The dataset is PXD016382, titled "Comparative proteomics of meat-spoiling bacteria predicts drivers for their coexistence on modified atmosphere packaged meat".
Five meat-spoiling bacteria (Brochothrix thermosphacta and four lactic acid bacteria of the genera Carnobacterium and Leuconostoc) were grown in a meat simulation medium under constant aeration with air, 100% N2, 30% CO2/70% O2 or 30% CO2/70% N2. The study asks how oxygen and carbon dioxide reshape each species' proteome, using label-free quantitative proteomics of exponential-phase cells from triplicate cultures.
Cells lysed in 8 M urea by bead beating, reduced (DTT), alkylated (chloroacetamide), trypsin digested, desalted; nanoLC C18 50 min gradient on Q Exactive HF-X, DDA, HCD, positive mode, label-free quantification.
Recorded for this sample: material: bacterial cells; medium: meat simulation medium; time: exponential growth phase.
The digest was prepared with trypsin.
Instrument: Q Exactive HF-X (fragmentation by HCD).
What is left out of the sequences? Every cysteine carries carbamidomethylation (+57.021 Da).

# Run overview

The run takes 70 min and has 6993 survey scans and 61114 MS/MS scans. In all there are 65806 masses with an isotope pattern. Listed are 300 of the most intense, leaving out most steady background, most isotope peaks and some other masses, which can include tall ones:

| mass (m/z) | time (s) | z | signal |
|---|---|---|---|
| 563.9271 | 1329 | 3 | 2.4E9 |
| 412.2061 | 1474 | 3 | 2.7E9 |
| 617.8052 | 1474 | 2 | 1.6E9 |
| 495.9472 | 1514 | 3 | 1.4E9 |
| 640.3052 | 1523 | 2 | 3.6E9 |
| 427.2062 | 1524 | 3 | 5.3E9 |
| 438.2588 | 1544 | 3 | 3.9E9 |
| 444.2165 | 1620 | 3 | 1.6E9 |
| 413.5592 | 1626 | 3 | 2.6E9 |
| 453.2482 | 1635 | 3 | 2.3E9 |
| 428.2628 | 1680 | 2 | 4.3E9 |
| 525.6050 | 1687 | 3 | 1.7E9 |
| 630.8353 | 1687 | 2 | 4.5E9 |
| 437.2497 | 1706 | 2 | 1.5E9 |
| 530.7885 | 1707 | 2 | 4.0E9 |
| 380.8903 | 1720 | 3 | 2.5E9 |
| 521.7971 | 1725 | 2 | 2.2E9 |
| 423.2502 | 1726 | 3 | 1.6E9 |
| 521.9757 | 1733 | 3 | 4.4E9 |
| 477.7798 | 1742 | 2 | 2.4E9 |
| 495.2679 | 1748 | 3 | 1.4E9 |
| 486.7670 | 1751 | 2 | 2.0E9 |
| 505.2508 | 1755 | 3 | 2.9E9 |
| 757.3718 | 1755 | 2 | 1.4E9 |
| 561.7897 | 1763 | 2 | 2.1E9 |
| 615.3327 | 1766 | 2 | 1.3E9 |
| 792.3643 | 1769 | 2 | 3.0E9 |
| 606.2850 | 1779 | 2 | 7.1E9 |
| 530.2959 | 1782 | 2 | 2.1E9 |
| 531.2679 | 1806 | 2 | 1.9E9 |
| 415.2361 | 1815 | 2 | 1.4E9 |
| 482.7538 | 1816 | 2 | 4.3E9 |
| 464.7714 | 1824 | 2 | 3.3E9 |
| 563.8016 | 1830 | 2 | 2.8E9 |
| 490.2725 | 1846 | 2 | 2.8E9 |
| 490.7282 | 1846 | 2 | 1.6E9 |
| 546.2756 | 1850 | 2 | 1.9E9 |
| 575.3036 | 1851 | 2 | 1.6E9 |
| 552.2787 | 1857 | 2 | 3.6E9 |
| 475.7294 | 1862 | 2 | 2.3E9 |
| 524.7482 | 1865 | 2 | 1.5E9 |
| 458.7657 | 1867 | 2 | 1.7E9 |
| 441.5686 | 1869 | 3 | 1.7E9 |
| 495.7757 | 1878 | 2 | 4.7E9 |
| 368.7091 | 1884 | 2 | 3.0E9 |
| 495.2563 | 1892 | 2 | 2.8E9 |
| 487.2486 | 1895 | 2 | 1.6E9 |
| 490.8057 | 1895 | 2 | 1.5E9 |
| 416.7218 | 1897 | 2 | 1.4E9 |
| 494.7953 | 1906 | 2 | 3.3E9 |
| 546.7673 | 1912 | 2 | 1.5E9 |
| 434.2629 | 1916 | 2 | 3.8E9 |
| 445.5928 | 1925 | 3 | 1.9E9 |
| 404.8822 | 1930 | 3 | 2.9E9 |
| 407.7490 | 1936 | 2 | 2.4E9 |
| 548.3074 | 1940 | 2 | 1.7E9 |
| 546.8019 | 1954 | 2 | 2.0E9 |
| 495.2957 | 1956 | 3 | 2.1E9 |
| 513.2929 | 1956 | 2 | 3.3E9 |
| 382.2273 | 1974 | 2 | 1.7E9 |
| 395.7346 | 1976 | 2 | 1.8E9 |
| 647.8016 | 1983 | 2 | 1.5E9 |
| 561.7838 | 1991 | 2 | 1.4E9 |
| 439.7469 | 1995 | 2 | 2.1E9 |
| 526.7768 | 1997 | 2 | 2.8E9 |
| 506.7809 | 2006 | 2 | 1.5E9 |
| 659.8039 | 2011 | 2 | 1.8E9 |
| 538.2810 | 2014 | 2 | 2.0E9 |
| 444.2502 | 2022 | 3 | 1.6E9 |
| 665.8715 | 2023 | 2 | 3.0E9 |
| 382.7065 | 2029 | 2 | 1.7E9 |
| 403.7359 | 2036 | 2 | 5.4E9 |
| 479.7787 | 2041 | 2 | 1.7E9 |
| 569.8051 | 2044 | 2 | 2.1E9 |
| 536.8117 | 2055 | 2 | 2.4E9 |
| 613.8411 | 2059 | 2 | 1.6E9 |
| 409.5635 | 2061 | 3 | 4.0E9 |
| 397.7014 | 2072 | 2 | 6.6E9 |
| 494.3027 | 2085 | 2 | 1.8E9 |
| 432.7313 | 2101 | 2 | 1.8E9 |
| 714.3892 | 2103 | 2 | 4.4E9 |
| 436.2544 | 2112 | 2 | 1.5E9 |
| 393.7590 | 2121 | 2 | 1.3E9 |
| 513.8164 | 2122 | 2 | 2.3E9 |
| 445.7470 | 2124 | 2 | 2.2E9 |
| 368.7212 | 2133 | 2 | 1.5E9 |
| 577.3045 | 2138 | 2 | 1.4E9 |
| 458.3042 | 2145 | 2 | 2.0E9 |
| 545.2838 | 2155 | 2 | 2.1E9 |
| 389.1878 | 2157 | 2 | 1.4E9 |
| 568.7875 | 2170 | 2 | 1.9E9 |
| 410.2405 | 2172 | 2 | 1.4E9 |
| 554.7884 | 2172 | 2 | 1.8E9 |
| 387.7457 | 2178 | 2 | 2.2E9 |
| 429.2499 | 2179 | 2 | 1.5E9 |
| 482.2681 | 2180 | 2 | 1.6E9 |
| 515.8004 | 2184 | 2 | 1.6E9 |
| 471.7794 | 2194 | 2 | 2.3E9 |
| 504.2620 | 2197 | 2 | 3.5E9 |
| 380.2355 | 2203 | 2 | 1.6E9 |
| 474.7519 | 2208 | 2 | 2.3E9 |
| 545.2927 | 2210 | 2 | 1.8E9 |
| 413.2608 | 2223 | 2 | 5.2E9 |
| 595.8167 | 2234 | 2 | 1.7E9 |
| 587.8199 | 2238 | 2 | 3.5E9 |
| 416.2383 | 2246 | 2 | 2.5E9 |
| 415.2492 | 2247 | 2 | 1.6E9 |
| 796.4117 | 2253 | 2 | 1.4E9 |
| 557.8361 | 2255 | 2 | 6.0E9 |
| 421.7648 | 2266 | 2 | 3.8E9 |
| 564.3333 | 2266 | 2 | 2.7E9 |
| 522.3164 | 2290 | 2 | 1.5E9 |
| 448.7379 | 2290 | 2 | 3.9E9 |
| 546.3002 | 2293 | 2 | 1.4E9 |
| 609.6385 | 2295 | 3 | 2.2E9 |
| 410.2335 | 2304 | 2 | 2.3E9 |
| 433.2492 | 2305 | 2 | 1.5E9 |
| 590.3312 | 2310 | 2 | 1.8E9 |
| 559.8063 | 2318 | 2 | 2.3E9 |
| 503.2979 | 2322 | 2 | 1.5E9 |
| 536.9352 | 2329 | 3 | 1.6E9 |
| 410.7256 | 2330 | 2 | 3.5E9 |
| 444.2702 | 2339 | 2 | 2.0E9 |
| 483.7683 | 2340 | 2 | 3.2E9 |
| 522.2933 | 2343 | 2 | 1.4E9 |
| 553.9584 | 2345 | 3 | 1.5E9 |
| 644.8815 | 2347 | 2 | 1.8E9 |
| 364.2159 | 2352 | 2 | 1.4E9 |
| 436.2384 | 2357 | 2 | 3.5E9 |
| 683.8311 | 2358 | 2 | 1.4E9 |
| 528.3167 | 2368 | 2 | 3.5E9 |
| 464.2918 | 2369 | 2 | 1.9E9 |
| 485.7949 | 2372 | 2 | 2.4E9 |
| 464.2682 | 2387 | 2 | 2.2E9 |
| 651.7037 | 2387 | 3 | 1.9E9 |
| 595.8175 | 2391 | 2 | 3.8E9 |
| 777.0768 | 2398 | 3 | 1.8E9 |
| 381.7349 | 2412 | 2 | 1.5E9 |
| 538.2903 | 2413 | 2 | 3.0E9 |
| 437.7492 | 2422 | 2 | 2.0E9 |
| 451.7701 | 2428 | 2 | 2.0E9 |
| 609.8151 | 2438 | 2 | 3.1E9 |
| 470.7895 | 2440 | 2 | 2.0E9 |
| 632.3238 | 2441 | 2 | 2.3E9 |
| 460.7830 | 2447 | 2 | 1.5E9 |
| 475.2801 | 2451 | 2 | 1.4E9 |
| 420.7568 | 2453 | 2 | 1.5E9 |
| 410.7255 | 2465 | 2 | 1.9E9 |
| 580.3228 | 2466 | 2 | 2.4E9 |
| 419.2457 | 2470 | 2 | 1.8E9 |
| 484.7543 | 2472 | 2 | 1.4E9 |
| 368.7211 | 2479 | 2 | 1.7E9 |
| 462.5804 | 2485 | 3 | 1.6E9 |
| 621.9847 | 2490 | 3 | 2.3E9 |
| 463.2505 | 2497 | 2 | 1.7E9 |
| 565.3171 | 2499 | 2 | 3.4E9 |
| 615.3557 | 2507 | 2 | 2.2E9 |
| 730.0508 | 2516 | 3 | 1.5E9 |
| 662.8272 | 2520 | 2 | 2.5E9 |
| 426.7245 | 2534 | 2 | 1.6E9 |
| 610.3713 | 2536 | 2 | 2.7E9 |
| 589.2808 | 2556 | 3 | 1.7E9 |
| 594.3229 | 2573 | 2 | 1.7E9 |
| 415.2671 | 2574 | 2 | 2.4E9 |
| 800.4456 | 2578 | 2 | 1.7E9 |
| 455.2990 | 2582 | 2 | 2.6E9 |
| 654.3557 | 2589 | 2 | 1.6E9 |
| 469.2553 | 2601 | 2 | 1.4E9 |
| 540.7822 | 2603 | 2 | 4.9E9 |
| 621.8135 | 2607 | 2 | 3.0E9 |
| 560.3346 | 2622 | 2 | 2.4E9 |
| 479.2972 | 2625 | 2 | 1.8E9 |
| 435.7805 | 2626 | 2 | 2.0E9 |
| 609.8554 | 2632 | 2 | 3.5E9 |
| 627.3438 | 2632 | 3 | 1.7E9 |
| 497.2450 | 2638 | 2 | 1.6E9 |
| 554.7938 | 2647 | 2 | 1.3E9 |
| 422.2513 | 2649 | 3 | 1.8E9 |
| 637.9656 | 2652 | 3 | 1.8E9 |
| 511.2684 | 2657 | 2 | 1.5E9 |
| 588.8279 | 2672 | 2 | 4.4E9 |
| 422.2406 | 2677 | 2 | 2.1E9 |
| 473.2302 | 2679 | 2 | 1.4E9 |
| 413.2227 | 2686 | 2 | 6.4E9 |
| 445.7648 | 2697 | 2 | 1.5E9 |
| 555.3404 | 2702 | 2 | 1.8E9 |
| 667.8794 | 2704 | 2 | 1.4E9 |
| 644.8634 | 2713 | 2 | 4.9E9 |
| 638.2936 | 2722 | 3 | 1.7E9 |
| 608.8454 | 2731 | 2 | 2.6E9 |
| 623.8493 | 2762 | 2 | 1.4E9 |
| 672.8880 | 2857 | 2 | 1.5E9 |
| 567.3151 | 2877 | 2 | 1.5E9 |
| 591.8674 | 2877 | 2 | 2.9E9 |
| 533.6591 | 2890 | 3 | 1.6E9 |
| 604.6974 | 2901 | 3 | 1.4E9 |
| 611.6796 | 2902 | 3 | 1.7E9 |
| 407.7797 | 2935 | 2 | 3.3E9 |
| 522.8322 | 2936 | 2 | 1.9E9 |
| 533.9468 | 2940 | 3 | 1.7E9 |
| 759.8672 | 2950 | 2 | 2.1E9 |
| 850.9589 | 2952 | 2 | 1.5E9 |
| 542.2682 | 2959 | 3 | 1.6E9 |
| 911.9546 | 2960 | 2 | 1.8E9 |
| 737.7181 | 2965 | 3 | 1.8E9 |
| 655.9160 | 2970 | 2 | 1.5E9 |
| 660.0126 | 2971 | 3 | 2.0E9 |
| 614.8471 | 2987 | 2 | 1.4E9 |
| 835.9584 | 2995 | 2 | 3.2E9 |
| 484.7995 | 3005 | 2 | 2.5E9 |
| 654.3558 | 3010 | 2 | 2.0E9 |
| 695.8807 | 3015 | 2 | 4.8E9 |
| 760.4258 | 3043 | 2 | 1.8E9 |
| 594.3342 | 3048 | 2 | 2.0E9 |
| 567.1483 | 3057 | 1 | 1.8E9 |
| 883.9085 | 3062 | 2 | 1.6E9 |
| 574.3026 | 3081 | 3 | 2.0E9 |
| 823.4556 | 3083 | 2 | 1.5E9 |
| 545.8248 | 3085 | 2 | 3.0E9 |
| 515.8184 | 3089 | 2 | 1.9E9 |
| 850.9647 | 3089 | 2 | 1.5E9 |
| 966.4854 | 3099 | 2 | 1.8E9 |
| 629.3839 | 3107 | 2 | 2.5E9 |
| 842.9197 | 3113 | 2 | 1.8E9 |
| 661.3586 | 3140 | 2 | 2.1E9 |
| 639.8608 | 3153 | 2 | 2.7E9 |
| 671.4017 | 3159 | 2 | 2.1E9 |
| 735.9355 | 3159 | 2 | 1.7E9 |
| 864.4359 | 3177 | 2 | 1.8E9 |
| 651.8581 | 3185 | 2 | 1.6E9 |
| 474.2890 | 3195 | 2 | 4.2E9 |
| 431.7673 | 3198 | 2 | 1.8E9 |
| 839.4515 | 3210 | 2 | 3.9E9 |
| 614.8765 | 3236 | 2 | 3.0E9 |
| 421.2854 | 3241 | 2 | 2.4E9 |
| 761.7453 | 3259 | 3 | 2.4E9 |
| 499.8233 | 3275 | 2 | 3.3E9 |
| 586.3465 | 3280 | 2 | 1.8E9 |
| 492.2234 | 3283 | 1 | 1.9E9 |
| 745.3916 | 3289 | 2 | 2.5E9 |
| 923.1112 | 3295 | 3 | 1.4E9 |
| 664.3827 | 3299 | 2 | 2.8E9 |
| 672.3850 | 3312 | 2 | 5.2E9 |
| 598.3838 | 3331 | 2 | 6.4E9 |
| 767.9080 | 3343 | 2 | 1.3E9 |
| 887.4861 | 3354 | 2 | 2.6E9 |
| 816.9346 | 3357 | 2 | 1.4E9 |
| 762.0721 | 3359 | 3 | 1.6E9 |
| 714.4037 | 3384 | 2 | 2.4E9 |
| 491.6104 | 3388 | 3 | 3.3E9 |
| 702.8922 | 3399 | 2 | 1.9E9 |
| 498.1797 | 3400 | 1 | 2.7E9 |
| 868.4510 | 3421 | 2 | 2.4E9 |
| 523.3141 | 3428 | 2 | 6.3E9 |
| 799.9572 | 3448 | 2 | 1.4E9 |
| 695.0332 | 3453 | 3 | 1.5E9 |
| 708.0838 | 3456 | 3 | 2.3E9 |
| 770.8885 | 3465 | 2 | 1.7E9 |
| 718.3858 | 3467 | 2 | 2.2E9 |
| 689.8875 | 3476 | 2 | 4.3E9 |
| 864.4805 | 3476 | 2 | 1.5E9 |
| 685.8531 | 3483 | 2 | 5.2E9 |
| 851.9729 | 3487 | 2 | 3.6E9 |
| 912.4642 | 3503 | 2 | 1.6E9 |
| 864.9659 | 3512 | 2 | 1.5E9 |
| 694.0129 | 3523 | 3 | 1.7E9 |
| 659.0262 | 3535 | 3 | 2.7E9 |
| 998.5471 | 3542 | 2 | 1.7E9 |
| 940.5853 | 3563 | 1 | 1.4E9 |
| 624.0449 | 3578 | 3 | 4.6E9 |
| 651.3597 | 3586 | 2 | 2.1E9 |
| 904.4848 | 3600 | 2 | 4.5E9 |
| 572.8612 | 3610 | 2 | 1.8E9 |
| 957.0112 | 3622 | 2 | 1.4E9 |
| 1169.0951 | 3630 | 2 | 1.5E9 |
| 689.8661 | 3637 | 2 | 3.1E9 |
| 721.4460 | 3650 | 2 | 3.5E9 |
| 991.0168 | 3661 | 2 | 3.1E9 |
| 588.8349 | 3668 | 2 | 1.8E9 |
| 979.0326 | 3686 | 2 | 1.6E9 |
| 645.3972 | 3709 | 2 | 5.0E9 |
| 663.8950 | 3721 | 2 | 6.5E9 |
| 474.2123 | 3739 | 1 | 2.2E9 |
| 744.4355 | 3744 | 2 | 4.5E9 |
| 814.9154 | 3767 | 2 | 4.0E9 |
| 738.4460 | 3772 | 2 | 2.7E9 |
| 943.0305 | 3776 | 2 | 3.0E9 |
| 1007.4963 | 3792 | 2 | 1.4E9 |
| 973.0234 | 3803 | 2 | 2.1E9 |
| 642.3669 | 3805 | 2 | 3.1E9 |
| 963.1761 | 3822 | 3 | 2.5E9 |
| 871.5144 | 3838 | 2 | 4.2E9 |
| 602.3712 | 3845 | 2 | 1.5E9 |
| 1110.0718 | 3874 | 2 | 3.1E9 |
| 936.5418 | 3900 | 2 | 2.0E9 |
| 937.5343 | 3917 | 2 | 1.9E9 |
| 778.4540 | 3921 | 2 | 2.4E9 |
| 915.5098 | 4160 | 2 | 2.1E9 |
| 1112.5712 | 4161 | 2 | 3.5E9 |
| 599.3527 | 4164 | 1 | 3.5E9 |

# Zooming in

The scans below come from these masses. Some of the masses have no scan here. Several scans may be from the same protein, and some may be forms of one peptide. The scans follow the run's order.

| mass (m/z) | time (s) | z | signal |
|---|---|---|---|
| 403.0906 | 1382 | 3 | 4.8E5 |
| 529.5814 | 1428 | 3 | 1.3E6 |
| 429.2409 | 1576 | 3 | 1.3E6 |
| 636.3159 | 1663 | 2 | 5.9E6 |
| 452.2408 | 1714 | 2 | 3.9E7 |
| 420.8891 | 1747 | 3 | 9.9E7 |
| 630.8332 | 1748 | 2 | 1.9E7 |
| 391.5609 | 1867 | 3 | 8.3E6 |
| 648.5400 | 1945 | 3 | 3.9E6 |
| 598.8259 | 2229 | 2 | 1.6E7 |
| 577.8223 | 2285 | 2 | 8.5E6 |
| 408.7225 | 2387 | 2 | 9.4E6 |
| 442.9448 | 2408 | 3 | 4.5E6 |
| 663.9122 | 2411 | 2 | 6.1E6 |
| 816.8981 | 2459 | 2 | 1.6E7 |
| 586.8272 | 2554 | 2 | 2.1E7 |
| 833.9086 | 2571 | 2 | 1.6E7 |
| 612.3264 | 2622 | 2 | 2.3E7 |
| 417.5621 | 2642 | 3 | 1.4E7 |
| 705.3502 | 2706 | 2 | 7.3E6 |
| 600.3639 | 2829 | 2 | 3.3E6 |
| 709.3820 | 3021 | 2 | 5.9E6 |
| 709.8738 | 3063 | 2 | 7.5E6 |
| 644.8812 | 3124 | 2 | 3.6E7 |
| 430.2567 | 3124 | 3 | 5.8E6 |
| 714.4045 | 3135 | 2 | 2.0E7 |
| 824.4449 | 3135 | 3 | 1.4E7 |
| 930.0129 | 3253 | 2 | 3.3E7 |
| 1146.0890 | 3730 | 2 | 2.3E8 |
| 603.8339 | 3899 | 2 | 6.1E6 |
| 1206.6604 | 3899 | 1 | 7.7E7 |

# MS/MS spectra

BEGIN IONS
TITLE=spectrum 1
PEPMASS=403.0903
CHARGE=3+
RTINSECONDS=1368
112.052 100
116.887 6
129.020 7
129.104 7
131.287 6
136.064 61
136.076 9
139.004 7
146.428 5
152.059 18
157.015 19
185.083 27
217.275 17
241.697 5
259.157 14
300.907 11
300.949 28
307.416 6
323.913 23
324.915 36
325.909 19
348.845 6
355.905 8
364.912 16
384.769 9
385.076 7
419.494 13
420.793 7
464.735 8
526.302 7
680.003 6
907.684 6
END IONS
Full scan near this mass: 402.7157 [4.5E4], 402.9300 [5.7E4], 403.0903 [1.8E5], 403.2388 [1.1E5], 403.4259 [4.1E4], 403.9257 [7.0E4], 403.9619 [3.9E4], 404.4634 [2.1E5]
Best match: unidentified

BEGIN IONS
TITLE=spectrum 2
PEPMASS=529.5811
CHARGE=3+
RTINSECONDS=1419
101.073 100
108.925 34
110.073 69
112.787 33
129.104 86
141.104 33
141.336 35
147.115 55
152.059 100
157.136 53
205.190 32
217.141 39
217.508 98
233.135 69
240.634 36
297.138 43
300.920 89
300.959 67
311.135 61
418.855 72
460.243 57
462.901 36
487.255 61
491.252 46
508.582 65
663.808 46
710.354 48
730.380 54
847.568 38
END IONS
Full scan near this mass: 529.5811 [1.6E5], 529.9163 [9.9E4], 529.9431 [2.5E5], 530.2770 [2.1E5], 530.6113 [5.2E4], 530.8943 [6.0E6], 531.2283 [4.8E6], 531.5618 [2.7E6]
Best match: unidentified

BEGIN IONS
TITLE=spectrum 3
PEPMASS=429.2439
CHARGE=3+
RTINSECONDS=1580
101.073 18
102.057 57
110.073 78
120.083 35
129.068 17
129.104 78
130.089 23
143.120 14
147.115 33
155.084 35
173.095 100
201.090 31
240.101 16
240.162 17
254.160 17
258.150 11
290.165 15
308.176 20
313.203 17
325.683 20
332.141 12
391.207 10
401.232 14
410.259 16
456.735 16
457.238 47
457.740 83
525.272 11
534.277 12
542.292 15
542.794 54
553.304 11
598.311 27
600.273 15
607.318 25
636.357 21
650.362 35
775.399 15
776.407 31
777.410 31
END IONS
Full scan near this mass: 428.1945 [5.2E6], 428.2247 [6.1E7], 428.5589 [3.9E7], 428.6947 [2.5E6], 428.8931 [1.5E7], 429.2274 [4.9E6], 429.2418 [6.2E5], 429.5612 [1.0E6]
Best match: not identified

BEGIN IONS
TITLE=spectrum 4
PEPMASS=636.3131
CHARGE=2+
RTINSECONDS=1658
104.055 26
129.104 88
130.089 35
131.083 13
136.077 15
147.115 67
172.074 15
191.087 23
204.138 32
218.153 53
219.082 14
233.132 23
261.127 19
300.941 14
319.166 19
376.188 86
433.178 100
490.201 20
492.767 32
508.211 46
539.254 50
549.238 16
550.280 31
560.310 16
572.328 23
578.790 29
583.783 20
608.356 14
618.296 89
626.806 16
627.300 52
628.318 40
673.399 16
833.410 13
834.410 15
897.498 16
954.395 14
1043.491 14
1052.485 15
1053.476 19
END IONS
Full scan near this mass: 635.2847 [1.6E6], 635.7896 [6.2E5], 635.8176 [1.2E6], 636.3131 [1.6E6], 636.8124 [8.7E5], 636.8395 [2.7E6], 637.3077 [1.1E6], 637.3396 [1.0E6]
Best match: not identified

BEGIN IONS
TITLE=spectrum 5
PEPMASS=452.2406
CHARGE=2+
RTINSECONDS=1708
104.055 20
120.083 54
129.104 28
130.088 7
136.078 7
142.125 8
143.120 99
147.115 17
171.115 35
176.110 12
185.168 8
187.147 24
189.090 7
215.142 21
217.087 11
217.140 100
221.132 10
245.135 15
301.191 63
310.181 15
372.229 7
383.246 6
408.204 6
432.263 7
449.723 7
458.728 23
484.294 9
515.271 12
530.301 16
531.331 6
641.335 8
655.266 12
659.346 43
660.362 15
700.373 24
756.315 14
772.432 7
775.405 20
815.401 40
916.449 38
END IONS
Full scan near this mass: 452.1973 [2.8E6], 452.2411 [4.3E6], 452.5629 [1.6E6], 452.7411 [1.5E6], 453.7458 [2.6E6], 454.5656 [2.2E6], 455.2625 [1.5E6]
Best match: MIEASAPGK
Conf.: almost certain, 99%
Fragment assignments:
mz,ion
104.055,imm. M
129.104,y1-H2O
130.088,y1-NH3
147.115,y1
217.140,a2
221.132,y5-H2O++
245.135,b2
301.191,y3
372.229,y4
530.301,y6
641.335,y7-H2O
659.346,y7
772.432,y8

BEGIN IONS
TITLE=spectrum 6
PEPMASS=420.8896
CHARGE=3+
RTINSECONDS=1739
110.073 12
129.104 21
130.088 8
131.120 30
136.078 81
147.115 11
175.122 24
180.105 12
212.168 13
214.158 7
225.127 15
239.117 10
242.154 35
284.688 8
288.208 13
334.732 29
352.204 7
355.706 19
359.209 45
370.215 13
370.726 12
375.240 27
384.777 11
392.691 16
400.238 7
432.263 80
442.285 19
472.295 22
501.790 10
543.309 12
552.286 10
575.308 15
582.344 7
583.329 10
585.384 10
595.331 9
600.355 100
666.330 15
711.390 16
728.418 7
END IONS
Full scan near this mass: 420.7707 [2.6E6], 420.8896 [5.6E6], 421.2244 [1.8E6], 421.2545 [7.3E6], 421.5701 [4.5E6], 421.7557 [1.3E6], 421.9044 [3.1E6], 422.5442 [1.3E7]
Best match: LTHAENYGSIR
Conf.: almost certain, 99%
Fragment assignments:
mz,ion
110.073,imm. H
136.078,imm. Y
175.122,y1
288.208,y2
352.204,b3
375.240,y3
432.263,y4
552.286,b5
595.331,y5
666.330,b6

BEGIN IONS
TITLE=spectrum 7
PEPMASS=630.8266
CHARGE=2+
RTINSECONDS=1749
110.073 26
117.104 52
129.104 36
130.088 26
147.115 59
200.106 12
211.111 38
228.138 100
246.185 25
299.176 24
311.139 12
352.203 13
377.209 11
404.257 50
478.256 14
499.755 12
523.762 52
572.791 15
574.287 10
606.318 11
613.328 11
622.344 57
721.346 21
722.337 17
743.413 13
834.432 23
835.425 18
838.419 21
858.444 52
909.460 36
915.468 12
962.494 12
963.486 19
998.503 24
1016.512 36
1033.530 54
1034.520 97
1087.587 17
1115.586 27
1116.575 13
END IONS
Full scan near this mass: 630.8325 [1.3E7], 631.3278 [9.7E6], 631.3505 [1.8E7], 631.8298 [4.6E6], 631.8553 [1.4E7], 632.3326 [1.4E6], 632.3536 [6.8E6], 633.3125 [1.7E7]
Best match: LTHAENYGSIR
Conf.: highly likely, 90%
Fragment assignments:
mz,ion
110.073,imm. H
352.203,b3
523.762,y9++
574.287,y10++
838.419,y7
909.460,y8
Apparently also in the isolation window: VQAQLDQTTEK [z=2] - y1 147.115, b2 228.138, b3 299.176, y3 377.209, y4 478.256, y5 606.318, y6 721.346, y7 834.432, y8 962.494, y9 1033.530

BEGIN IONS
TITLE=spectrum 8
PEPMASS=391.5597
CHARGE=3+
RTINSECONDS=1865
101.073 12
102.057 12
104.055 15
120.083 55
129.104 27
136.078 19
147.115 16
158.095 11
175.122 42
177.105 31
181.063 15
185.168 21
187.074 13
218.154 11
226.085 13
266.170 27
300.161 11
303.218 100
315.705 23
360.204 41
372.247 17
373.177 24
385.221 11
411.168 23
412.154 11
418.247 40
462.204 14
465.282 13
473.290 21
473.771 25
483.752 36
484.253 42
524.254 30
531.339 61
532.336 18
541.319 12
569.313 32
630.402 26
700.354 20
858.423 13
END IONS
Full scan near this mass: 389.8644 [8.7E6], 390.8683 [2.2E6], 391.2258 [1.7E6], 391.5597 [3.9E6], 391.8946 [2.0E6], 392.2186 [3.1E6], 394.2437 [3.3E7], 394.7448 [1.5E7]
Best match: QNGELVLDKR picked at isotope +1
Conf.: almost certain, 99%
Fragment assignments:
mz,ion
101.073,a1
102.057,imm. E
158.095,y1-NH3
175.122,y1
226.085,b2-NH3
266.170,y4++
300.161,internal GEL
303.218,y2
315.705,y5++
372.247,y6++
385.221,precursor-H2O+++
411.168,b4-H2O
412.154,b4-NH3
418.247,y3
465.282,y8++
524.254,b5-H2O
630.402,y5

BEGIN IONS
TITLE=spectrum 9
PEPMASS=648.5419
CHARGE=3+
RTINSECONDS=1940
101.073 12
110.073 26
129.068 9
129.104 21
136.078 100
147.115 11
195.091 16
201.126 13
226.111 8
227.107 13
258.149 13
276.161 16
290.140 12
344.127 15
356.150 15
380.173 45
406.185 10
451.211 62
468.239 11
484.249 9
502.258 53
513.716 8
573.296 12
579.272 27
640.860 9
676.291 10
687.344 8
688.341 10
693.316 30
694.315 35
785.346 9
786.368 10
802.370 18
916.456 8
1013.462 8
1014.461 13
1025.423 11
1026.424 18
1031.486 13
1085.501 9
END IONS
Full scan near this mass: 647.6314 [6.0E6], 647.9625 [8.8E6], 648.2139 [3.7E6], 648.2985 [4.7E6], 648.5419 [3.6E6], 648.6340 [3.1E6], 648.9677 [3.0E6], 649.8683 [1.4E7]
Best match: no confident match

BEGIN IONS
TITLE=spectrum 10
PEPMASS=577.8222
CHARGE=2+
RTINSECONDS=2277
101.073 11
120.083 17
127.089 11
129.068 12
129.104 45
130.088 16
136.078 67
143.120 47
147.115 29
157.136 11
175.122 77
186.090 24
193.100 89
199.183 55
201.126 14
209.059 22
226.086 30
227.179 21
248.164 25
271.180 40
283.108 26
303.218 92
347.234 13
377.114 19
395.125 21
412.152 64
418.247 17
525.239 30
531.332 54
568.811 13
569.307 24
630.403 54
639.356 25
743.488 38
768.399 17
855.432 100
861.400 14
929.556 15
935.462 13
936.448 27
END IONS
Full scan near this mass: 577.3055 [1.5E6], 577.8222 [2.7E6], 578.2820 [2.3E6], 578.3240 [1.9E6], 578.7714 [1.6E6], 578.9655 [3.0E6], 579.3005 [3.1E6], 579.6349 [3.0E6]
Best match: [Gln->pyro-Glu]-QNGELVLDKR
Conf.: almost certain, 99%
Fragment assignments:
mz,ion
101.073,imm. Q
175.122,y1
209.059,b2-NH3
226.086,b2
283.108,b3
303.218,y2
395.125,b4-NH3
412.152,b4
418.247,y3
525.239,b5
531.332,y4
568.811,precursor-H2O++
569.307,precursor-NH3++
630.403,y5
743.488,y6
929.556,y8
Apparently also in the isolation window: GAGISETYTVR [z=2] - b2 129.068, b3 186.090, y5 639.356, y6 768.399, y7 855.432

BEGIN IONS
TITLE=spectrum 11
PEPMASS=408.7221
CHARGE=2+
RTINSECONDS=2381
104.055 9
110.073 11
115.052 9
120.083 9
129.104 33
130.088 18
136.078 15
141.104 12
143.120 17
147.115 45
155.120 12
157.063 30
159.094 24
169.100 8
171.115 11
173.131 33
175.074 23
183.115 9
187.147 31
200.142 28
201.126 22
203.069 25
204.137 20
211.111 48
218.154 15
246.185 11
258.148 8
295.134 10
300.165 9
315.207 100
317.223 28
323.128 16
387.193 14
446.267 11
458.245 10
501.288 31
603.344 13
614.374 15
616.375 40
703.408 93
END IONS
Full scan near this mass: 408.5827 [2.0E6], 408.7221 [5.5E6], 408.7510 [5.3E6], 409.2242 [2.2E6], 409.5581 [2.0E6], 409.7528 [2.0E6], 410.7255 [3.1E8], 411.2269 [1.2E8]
Best match: SDLWPAK
Conf.: almost certain, 99%
Fragment assignments:
mz,ion
129.104,y1-H2O
130.088,y1-NH3
147.115,y1
159.094,imm. W
175.074,a2
200.142,y2-H2O
201.126,y2-NH3
203.069,b2
218.154,y2
315.207,y3
501.288,y4
614.374,y5

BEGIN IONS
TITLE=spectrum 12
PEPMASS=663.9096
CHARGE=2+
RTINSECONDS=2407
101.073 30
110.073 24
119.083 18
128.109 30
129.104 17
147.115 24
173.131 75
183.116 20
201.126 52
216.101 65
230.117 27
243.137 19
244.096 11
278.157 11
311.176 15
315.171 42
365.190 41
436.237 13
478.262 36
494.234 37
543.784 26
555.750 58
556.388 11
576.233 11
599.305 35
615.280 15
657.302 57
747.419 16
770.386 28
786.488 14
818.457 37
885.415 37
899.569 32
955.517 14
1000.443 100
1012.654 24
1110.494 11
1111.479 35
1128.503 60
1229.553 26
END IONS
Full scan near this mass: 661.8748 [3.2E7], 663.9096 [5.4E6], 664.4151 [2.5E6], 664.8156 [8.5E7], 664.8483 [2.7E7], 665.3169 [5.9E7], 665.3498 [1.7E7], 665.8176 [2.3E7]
Best match: TNVIIETPALKK
Conf.: highly likely, 90%
Fragment assignments:
mz,ion
129.104,y1-H2O
147.115,y1
216.101,b2
315.171,b3
556.388,y5
786.488,y7
899.569,y8
1012.654,y9
Apparently also in the isolation window: VTQDDLYESMK [z=2] - b2 201.126, y2 278.157, y3 365.190, y4 494.234, y5 657.302, y6 770.386, y7 885.415, y8 1000.443, y9 1128.503, y10 1229.553

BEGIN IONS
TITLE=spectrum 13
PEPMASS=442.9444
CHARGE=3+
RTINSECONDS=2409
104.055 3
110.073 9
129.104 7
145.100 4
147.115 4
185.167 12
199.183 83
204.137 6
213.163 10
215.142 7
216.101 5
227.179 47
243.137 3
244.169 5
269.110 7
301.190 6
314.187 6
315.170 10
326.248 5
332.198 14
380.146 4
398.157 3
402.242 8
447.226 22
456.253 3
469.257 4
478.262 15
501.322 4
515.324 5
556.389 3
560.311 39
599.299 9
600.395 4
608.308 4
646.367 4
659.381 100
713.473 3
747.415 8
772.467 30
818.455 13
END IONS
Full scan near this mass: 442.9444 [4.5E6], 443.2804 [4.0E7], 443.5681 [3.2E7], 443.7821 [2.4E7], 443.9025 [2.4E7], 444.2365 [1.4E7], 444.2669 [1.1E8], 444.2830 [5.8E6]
The same neutral mass as scan 12, in a different charge state and at about the same time. The peaks in common include scan 12's b2, b3, y1 and y5.
Best match: TNVIIETPALKK
Conf.: highly likely, 90%
Fragment assignments:
mz,ion
147.115,y1
216.101,b2
315.170,b3
556.389,y5

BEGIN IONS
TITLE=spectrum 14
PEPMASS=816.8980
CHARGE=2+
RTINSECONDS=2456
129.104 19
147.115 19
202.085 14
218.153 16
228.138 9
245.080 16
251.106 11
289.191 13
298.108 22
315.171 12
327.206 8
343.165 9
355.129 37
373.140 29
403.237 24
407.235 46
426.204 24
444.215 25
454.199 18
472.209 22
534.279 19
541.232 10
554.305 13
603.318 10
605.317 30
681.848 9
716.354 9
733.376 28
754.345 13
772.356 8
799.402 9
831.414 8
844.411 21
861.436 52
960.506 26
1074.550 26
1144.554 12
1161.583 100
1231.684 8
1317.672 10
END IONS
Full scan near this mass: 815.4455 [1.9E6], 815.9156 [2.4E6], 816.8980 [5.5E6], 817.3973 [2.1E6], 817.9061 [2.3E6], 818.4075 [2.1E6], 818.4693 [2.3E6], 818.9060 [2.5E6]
Best match: EDAGVSNVQQAMNAAK
Conf.: almost certain, 99%
Fragment assignments:
mz,ion
129.104,y1-H2O
147.115,y1
202.085,internal SN
218.153,y2
228.138,internal VQ
245.080,b2
289.191,y3
298.108,b3-H2O
315.171,internal AGVS
343.165,internal DAGV
355.129,b4-H2O
373.140,b4
403.237,y4
444.215,a5
454.199,b5-H2O
472.209,b5
534.279,y5
541.232,b6-H2O
605.317,y6
716.354,y7-NH3
733.376,y7
754.345,b8-H2O
772.356,b8
844.411,y8-NH3
861.436,y8
960.506,y9
1074.550,y10
1144.554,y11-NH3
1161.583,y11
1317.672,y13

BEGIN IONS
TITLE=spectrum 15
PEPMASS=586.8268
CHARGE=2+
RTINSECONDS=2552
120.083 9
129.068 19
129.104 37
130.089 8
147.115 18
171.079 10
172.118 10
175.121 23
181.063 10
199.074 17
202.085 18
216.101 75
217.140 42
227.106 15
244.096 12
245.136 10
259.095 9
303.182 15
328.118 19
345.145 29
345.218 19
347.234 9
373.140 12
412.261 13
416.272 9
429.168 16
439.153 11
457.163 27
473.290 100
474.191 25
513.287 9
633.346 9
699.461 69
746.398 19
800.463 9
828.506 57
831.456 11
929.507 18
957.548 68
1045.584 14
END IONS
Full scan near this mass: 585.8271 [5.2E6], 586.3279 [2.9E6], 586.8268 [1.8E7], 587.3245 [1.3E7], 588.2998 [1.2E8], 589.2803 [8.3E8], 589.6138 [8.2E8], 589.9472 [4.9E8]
Best match: TNEEILGLQR
Conf.: almost certain, 99%
Fragment assignments:
mz,ion
175.121,y1
199.074,b2-NH3
216.101,b2
244.096,internal NE
259.095,internal EE
303.182,y2
328.118,b3-NH3
345.145,b3
373.140,internal NEE
412.261,internal LGLQ
416.272,y3
457.163,b4-NH3
473.290,y4
474.191,b4
699.461,y6
828.506,y7
957.548,y8

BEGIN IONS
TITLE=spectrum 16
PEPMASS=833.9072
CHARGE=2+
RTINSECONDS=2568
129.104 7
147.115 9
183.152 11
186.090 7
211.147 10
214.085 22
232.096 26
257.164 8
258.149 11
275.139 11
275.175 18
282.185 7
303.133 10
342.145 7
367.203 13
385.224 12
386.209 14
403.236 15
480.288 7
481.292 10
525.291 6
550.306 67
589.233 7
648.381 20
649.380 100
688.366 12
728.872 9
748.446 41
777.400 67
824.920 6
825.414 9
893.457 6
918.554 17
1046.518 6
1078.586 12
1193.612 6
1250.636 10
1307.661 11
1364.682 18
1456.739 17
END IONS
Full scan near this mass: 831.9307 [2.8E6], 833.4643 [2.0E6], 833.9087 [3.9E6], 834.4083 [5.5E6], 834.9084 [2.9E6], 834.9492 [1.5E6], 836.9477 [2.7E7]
Best match: SSGAGGGDCGIVVFQQK
Conf.: almost certain, 99%
Fragment assignments:
mz,ion
129.104,y1-H2O
147.115,y1
186.090,internal GAG
214.085,b3-H2O
232.096,b3
257.164,y2-H2O
258.149,y2-NH3
275.139,a4
275.175,y2
303.133,b4
342.145,b5-H2O
385.224,y3-H2O
386.209,y3-NH3
403.236,y3
550.306,y4
589.233,b8
649.380,y5
748.446,y6
918.554,y8
1078.586,y9
1193.612,y10
1250.636,y11
1307.661,y12
1364.682,y13

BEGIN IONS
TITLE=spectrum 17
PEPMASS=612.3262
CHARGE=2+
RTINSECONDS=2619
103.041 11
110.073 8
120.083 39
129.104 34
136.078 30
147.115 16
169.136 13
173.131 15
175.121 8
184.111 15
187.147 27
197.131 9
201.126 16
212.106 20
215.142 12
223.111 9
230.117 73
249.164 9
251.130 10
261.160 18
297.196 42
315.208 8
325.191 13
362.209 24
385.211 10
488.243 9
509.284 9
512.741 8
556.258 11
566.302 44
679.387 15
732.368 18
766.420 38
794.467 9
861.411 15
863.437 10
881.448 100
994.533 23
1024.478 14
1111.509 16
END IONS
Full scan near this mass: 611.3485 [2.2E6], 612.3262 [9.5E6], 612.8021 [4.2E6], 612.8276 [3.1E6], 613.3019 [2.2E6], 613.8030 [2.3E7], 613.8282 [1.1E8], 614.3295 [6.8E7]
Best match: AGTIDSLGFTNK
Conf.: almost certain, 99%
Fragment assignments:
mz,ion
120.083,imm. F
129.104,y1-H2O
147.115,y1
173.131,internal SL-CO
187.147,internal TI-CO
197.131,internal TI-H2O
201.126,internal SL
212.106,b3-H2O
215.142,internal TI
230.117,b3
261.160,y2
325.191,b4-H2O
362.209,y3
509.284,y4
566.302,y5
679.387,y6
766.420,y7
863.437,y8-H2O
881.448,y8
994.533,y9

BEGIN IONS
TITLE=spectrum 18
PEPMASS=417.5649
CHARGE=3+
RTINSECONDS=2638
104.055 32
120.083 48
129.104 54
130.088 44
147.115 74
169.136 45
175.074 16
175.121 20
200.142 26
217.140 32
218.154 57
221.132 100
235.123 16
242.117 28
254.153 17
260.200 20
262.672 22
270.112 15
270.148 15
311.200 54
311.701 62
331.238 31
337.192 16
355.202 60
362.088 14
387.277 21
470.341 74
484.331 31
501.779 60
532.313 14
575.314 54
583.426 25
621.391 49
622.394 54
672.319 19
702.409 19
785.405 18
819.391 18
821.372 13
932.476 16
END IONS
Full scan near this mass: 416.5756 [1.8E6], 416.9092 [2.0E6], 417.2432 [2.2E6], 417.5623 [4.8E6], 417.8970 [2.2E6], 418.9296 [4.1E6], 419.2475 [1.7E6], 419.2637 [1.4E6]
Best match: TFDRDWVLAK
Conf.: highly likely, 90%
Fragment assignments:
mz,ion
120.083,imm. F
129.104,y1-H2O
130.088,y1-NH3
147.115,y1
200.142,y2-H2O
218.154,y2
221.132,a2
331.238,y3
501.779,y8++
575.314,y9++
821.372,b6

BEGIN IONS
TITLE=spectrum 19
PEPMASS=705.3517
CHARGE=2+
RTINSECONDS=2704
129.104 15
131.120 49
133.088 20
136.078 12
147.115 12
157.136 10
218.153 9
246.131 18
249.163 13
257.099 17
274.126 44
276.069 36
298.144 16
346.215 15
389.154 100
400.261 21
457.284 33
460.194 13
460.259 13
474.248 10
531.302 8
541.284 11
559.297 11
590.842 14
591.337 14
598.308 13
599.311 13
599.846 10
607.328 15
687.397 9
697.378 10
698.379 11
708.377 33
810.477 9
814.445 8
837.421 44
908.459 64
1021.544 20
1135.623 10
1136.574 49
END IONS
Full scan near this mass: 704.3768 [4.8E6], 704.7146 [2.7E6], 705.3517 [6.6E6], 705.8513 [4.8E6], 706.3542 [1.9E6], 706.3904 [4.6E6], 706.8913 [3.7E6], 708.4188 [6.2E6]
Best match: LCDLAETFNGAAK
Conf.: almost certain, 99%
Fragment assignments:
mz,ion
129.104,y1-H2O
147.115,y1
218.153,y2
246.131,a2
274.126,b2
276.069,internal CD
346.215,y4
389.154,b3
460.194,internal CDLA
460.259,y5
607.328,y6
708.377,y7
837.421,y8
908.459,y9
1021.544,y10
1136.574,y11

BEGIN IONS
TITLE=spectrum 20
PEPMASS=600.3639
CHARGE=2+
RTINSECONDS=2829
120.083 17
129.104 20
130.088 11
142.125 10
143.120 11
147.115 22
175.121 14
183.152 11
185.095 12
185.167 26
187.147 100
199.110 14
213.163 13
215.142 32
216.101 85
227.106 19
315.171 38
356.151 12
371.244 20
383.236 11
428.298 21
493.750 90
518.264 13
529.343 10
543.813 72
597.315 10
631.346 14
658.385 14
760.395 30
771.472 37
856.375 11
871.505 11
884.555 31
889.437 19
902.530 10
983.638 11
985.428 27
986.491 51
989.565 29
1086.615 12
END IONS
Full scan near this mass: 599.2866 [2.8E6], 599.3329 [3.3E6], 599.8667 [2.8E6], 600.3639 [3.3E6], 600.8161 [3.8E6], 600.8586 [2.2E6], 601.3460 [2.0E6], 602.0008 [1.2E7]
Best match: TNVIIETPALK picked at isotope +1
Conf.: almost certain, 99%
Fragment assignments:
mz,ion
129.104,y1-H2O
130.088,y1-NH3
147.115,y1
216.101,b2
315.171,b3
383.236,internal TPAL
529.343,y5
658.385,y6
771.472,y7
884.555,y8

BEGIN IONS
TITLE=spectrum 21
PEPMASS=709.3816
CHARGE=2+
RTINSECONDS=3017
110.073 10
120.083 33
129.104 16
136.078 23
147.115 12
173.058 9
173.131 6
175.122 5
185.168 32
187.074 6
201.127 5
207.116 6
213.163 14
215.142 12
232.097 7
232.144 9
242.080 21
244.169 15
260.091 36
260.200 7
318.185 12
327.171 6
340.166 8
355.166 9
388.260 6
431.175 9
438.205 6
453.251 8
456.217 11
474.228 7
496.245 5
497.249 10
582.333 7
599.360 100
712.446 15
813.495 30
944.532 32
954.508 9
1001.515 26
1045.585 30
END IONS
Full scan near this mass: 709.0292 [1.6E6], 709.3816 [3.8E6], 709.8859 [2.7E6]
Best match: DGSLTMTIPNGALK
Conf.: almost certain, 99%
Fragment assignments:
mz,ion
129.104,y1-H2O
147.115,y1
173.058,b2
173.131,internal SL-CO
201.127,internal SL
215.142,internal LT
232.097,a3
242.080,b3-H2O
260.091,b3
260.200,y2
340.166,internal PNGA
355.166,b4-H2O
388.260,y4
453.251,internal PNGAL
456.217,b5-H2O
474.228,b5
582.333,y6-NH3
599.360,y6
712.446,y7
813.495,y8
944.532,y9
1045.585,y10

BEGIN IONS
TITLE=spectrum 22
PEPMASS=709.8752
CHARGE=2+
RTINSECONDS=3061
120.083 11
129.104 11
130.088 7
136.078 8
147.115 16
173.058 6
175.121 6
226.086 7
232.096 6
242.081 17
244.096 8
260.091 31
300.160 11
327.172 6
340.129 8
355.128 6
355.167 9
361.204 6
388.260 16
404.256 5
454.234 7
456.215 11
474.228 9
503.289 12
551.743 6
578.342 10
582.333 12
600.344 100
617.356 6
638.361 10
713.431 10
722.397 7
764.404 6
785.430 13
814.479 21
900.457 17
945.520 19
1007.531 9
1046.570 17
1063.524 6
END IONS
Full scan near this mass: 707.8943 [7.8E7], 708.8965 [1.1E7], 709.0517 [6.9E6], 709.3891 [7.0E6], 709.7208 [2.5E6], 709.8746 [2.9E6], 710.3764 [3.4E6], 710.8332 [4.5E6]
Against scan 21, this peptide measures about 0.99 Da heavier. Shared peaks include scan 21's b2, b3, b5, y1 and y4. Shifted by that mass: that scan's y6 to 600.344, y7 to 713.431, y8 to 814.479, y9 to 945.520, y10 to 1046.570.
Best match: DGSLTMTIPN[Deamidated]GALK
Conf.: almost certain, 99%
Fragment assignments:
mz,ion
129.104,y1-H2O
130.088,y1-NH3
147.115,y1
173.058,b2
232.096,a3
242.081,b3-H2O
244.096,internal N[Deamidated]GA
260.091,b3
355.167,b4-H2O
388.260,y4
454.234,internal PN[Deamidated]GAL
456.215,b5-H2O
474.228,b5
503.289,y5
600.344,y6
713.431,y7
814.479,y8
945.520,y9
1046.570,y10

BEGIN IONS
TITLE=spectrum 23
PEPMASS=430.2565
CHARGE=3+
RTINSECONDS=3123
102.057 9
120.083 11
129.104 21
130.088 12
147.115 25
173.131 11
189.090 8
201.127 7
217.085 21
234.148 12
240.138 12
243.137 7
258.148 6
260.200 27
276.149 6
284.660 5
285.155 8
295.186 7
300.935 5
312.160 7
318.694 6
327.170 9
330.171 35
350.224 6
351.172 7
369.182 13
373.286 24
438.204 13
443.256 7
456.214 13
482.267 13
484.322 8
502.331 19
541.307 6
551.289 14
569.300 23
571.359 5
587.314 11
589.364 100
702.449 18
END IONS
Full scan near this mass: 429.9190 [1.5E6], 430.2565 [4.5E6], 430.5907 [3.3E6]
Best match: EKELSLSELLK
Conf.: almost certain, 99%
Fragment assignments:
mz,ion
102.057,a1
129.104,y1-H2O
130.088,y1-NH3
147.115,y1
173.131,internal LS-CO
189.090,internal SE-CO
201.127,internal LS
217.085,internal SE
240.138,b2-H2O
243.137,internal EL
258.148,b2
260.200,y2
285.155,b5-H2O++
295.186,y5++
312.160,internal ELS-H2O
330.171,internal ELS
369.182,b3-H2O
373.286,y3
443.256,internal ELSL
482.267,b4-H2O
484.322,y4-H2O
502.331,y4
569.300,b5-H2O
571.359,y5-H2O
587.314,b5
589.364,y5
702.449,y6

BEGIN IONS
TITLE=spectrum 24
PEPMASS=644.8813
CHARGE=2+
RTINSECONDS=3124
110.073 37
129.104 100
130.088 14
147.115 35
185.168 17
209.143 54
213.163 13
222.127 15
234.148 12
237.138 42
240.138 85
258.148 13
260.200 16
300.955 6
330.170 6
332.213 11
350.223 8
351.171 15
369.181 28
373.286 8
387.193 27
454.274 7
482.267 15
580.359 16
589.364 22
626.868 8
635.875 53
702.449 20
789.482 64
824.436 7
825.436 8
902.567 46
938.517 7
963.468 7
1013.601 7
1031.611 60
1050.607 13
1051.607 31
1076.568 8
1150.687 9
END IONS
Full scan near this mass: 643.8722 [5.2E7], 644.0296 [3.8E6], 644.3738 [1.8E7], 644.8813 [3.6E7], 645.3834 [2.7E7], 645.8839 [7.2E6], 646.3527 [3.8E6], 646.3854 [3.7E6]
The same neutral mass as scan 23, at another charge and at about the same time. Shared peaks include scan 23's b2, y1, y2, y3, y5 and y6.
Best match: EKELSLSELLK
Conf.: almost certain, 99%
Fragment assignments:
mz,ion
129.104,y1-H2O
130.088,y1-NH3
147.115,y1
240.138,b2-H2O
258.148,b2
260.200,y2
330.170,internal ELS
369.181,b3-H2O
373.286,y3
387.193,b3
482.267,b4-H2O
580.359,y10++
589.364,y5
635.875,precursor-H2O++
702.449,y6
789.482,y7
902.567,y8
1013.601,y9-H2O
1031.611,y9

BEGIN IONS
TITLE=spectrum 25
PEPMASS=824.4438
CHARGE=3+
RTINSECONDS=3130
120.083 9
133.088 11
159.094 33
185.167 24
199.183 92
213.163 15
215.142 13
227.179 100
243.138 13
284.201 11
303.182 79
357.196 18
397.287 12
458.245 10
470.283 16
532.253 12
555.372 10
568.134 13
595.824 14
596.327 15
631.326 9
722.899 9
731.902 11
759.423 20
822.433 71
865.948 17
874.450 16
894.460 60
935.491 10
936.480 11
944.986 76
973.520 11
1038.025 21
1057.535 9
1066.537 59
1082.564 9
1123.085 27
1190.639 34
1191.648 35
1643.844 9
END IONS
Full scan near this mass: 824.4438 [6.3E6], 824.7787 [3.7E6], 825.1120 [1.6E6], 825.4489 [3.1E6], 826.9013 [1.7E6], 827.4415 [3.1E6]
Best match: LIIGWTGSPASTSNLVDKVNDQR
Conf.: almost certain, 99%
Fragment assignments:
mz,ion
159.094,imm. W
185.167,internal LV-CO
199.183,a2
213.163,internal LV
227.179,b2
284.201,internal IIG
303.182,y2
357.196,internal IGW
397.287,b4
458.245,internal IGWT
470.283,internal IIGW
532.253,y4
631.326,y5
759.423,y6
822.433,y15++
865.948,y16++
874.450,y7
894.460,y17++
936.480,y18-NH3++
944.986,y18++
973.520,y8
1038.025,y19++
1057.535,y20-H2O++
1066.537,y20++
1123.085,y21++
1643.844,y15

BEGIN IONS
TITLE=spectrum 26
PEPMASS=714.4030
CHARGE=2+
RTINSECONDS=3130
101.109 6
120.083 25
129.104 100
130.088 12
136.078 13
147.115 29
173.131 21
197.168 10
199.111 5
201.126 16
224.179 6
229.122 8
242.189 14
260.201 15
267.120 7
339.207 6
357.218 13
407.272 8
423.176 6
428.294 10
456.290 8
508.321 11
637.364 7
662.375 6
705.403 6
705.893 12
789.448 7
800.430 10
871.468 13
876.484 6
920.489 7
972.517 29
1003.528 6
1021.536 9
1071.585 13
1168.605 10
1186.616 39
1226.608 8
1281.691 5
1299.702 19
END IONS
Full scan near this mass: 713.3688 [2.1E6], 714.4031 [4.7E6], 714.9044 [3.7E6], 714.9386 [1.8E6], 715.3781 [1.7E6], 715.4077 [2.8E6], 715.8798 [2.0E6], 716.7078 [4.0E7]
Best match: KLDVTAYETFLK
Conf.: almost certain, 99%
Fragment assignments:
mz,ion
101.109,a1
120.083,imm. F
129.104,y1-H2O
130.088,y1-NH3
136.078,imm. Y
147.115,y1
173.131,internal VT-CO
201.126,internal VT
224.179,b2-H2O
229.122,internal LD
242.189,b2
260.201,y2
339.207,b3-H2O
357.218,b3
407.272,y3
428.294,a4
456.290,b4
508.321,y4
637.364,y5
705.403,precursor-H2O++
705.893,precursor-NH3++
800.430,y6
871.468,y7
920.489,b8
972.517,y8
1003.528,b9-H2O
1021.536,b9
1071.585,y9
1168.605,b10
1186.616,y10
1281.691,b11
1299.702,y11

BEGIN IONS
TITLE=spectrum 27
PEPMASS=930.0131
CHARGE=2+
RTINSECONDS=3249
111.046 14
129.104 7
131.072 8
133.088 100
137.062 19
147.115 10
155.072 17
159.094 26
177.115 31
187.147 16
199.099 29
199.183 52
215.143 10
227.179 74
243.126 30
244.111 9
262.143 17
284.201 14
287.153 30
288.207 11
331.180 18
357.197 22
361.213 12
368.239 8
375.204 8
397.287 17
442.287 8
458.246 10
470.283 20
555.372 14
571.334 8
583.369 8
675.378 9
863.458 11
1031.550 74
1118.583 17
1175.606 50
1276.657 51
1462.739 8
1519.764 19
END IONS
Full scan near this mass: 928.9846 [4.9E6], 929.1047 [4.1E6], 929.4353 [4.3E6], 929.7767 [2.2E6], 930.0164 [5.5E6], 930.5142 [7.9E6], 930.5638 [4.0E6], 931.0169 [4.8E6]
Against scan 25, this peptide measures about 612.30 Da lighter. Shared peaks include scan 25's b2 and b4. Moved by the same mass: that scan's y8 to 361.213 (y3 here), y15 to 1031.550 (y10 here).
Best match: LIIGWTGSPASTSNLVDK
Conf.: almost certain, 99%
Fragment assignments:
mz,ion
129.104,y1-H2O
147.115,y1
159.094,imm. W
199.183,a2
227.179,b2
244.111,internal GW
262.143,y2
284.201,internal IIG
357.197,internal IGW
361.213,y3
397.287,b4
458.246,internal IGWT
470.283,internal IIGW
555.372,a5
583.369,b5
675.378,y6
863.458,y8
1031.550,y10
1118.583,y11
1175.606,y12
1276.657,y13
1462.739,y14
1519.764,y15

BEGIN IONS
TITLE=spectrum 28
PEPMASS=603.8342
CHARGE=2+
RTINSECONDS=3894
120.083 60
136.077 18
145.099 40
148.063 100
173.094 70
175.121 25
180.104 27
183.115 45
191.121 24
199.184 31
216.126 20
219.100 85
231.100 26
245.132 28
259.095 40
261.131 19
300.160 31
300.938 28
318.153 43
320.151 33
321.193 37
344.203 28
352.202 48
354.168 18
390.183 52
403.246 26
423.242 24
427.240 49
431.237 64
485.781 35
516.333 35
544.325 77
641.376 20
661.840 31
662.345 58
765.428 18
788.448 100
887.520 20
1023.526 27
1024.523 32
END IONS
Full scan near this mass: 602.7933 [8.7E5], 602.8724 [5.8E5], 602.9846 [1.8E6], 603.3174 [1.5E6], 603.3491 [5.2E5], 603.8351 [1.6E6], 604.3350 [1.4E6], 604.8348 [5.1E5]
Best match: IM[Oxidation]GLLPFVTAE
Conf.: almost certain, 99%
Fragment assignments:
mz,ion
120.083,imm. F
148.063,y1
219.100,y2
261.131,b2
318.153,b3
320.151,y3
344.203,internal PFV
403.246,a4
431.237,b4
516.333,a5
544.325,b5
641.376,b6
788.448,b7
887.520,b8

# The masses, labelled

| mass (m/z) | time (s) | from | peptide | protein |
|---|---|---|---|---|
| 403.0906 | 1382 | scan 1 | not assigned | - |
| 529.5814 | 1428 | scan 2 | not assigned | - |
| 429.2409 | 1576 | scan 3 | not assigned | - |
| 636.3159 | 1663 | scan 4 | not assigned | - |
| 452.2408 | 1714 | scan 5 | MIEASAPGK | phosphomevalonate kinase (A0A4R9CIV8) |
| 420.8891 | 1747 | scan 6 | LTHAENYGSIR | phosphomevalonate kinase (A0A4R9CIV8) |
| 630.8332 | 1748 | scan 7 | LTHAENYGSIR | phosphomevalonate kinase (A0A4R9CIV8) |
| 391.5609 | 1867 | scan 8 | QNGELVLDKR picked at isotope +1 | phosphomevalonate kinase (A0A4R9CIV8) |
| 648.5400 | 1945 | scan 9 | not assigned | - |
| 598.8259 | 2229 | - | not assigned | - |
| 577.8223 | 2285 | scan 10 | [Gln->pyro-Glu]-QNGELVLDKR | phosphomevalonate kinase (A0A4R9CIV8) |
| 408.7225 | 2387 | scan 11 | SDLWPAK | Prepilin-type N-terminal cleavage/methylation domain-containing protein (A0A5F0MVR1) |
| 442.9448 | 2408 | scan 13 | TNVIIETPALKK | phosphomevalonate kinase (A0A4R9CIV8) |
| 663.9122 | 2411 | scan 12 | TNVIIETPALKK | phosphomevalonate kinase (A0A4R9CIV8) |
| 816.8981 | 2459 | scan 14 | EDAGVSNVQQAMNAAK | Prepilin-type N-terminal cleavage/methylation domain-containing protein (A0A5F0MVR1) |
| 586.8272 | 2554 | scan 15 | TNEEILGLQR | Prepilin-type N-terminal cleavage/methylation domain-containing protein (A0A5F0MVR1) |
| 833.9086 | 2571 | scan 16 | SSGAGGGDCGIVVFQQK | phosphomevalonate kinase (A0A4R9CIV8) |
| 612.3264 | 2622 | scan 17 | AGTIDSLGFTNK | Prepilin-type N-terminal cleavage/methylation domain-containing protein (A0A5F0MVR1) |
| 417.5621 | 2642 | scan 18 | TFDRDWVLAK | phosphomevalonate kinase (A0A4R9CIV8) |
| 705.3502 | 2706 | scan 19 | LCDLAETFNGAAK | phosphomevalonate kinase (A0A4R9CIV8) |
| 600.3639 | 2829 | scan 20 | TNVIIETPALK picked at isotope +1 | phosphomevalonate kinase (A0A4R9CIV8) |
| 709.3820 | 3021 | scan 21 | DGSLTMTIPNGALK | Prepilin-type N-terminal cleavage/methylation domain-containing protein (A0A5F0MVR1) |
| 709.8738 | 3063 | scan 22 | DGSLTMTIPN[Deamidated]GALK | Prepilin-type N-terminal cleavage/methylation domain-containing protein (A0A5F0MVR1) |
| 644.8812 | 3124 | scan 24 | EKELSLSELLK | phosphomevalonate kinase (A0A4R9CIV8) |
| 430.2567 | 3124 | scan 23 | EKELSLSELLK | phosphomevalonate kinase (A0A4R9CIV8) |
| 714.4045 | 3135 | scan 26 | KLDVTAYETFLK | phosphomevalonate kinase (A0A4R9CIV8) |
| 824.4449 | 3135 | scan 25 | LIIGWTGSPASTSNLVDKVNDQR | phosphomevalonate kinase (A0A4R9CIV8) |
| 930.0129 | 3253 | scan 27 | LIIGWTGSPASTSNLVDK | phosphomevalonate kinase (A0A4R9CIV8) |
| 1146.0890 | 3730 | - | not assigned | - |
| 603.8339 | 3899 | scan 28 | IM[Oxidation]GLLPFVTAE | rpsR |
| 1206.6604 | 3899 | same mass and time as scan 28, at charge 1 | IM[Oxidation]GLLPFVTAE | rpsR |

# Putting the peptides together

- Scans 5, 6, 7, 8, 10, 12, 13, 16, 18, 19, 20, 23, 24, 25, 26 and 27: 12 peptides of phosphomevalonate kinase (CKN69_06750, A0A4R9CIV8). These scans cover residues 1-9, 38-48, 62-71, 177-197, 216-250 and 289-330 of its 362 residues.
- Scans 11, 14, 15, 17, 21 and 22: 5 peptides of Prepilin-type N-terminal cleavage/methylation domain-containing protein (CKN69_06310, A0A5F0MVR1). These scans cover residues 49-64 and 110-152 of its 152 residues.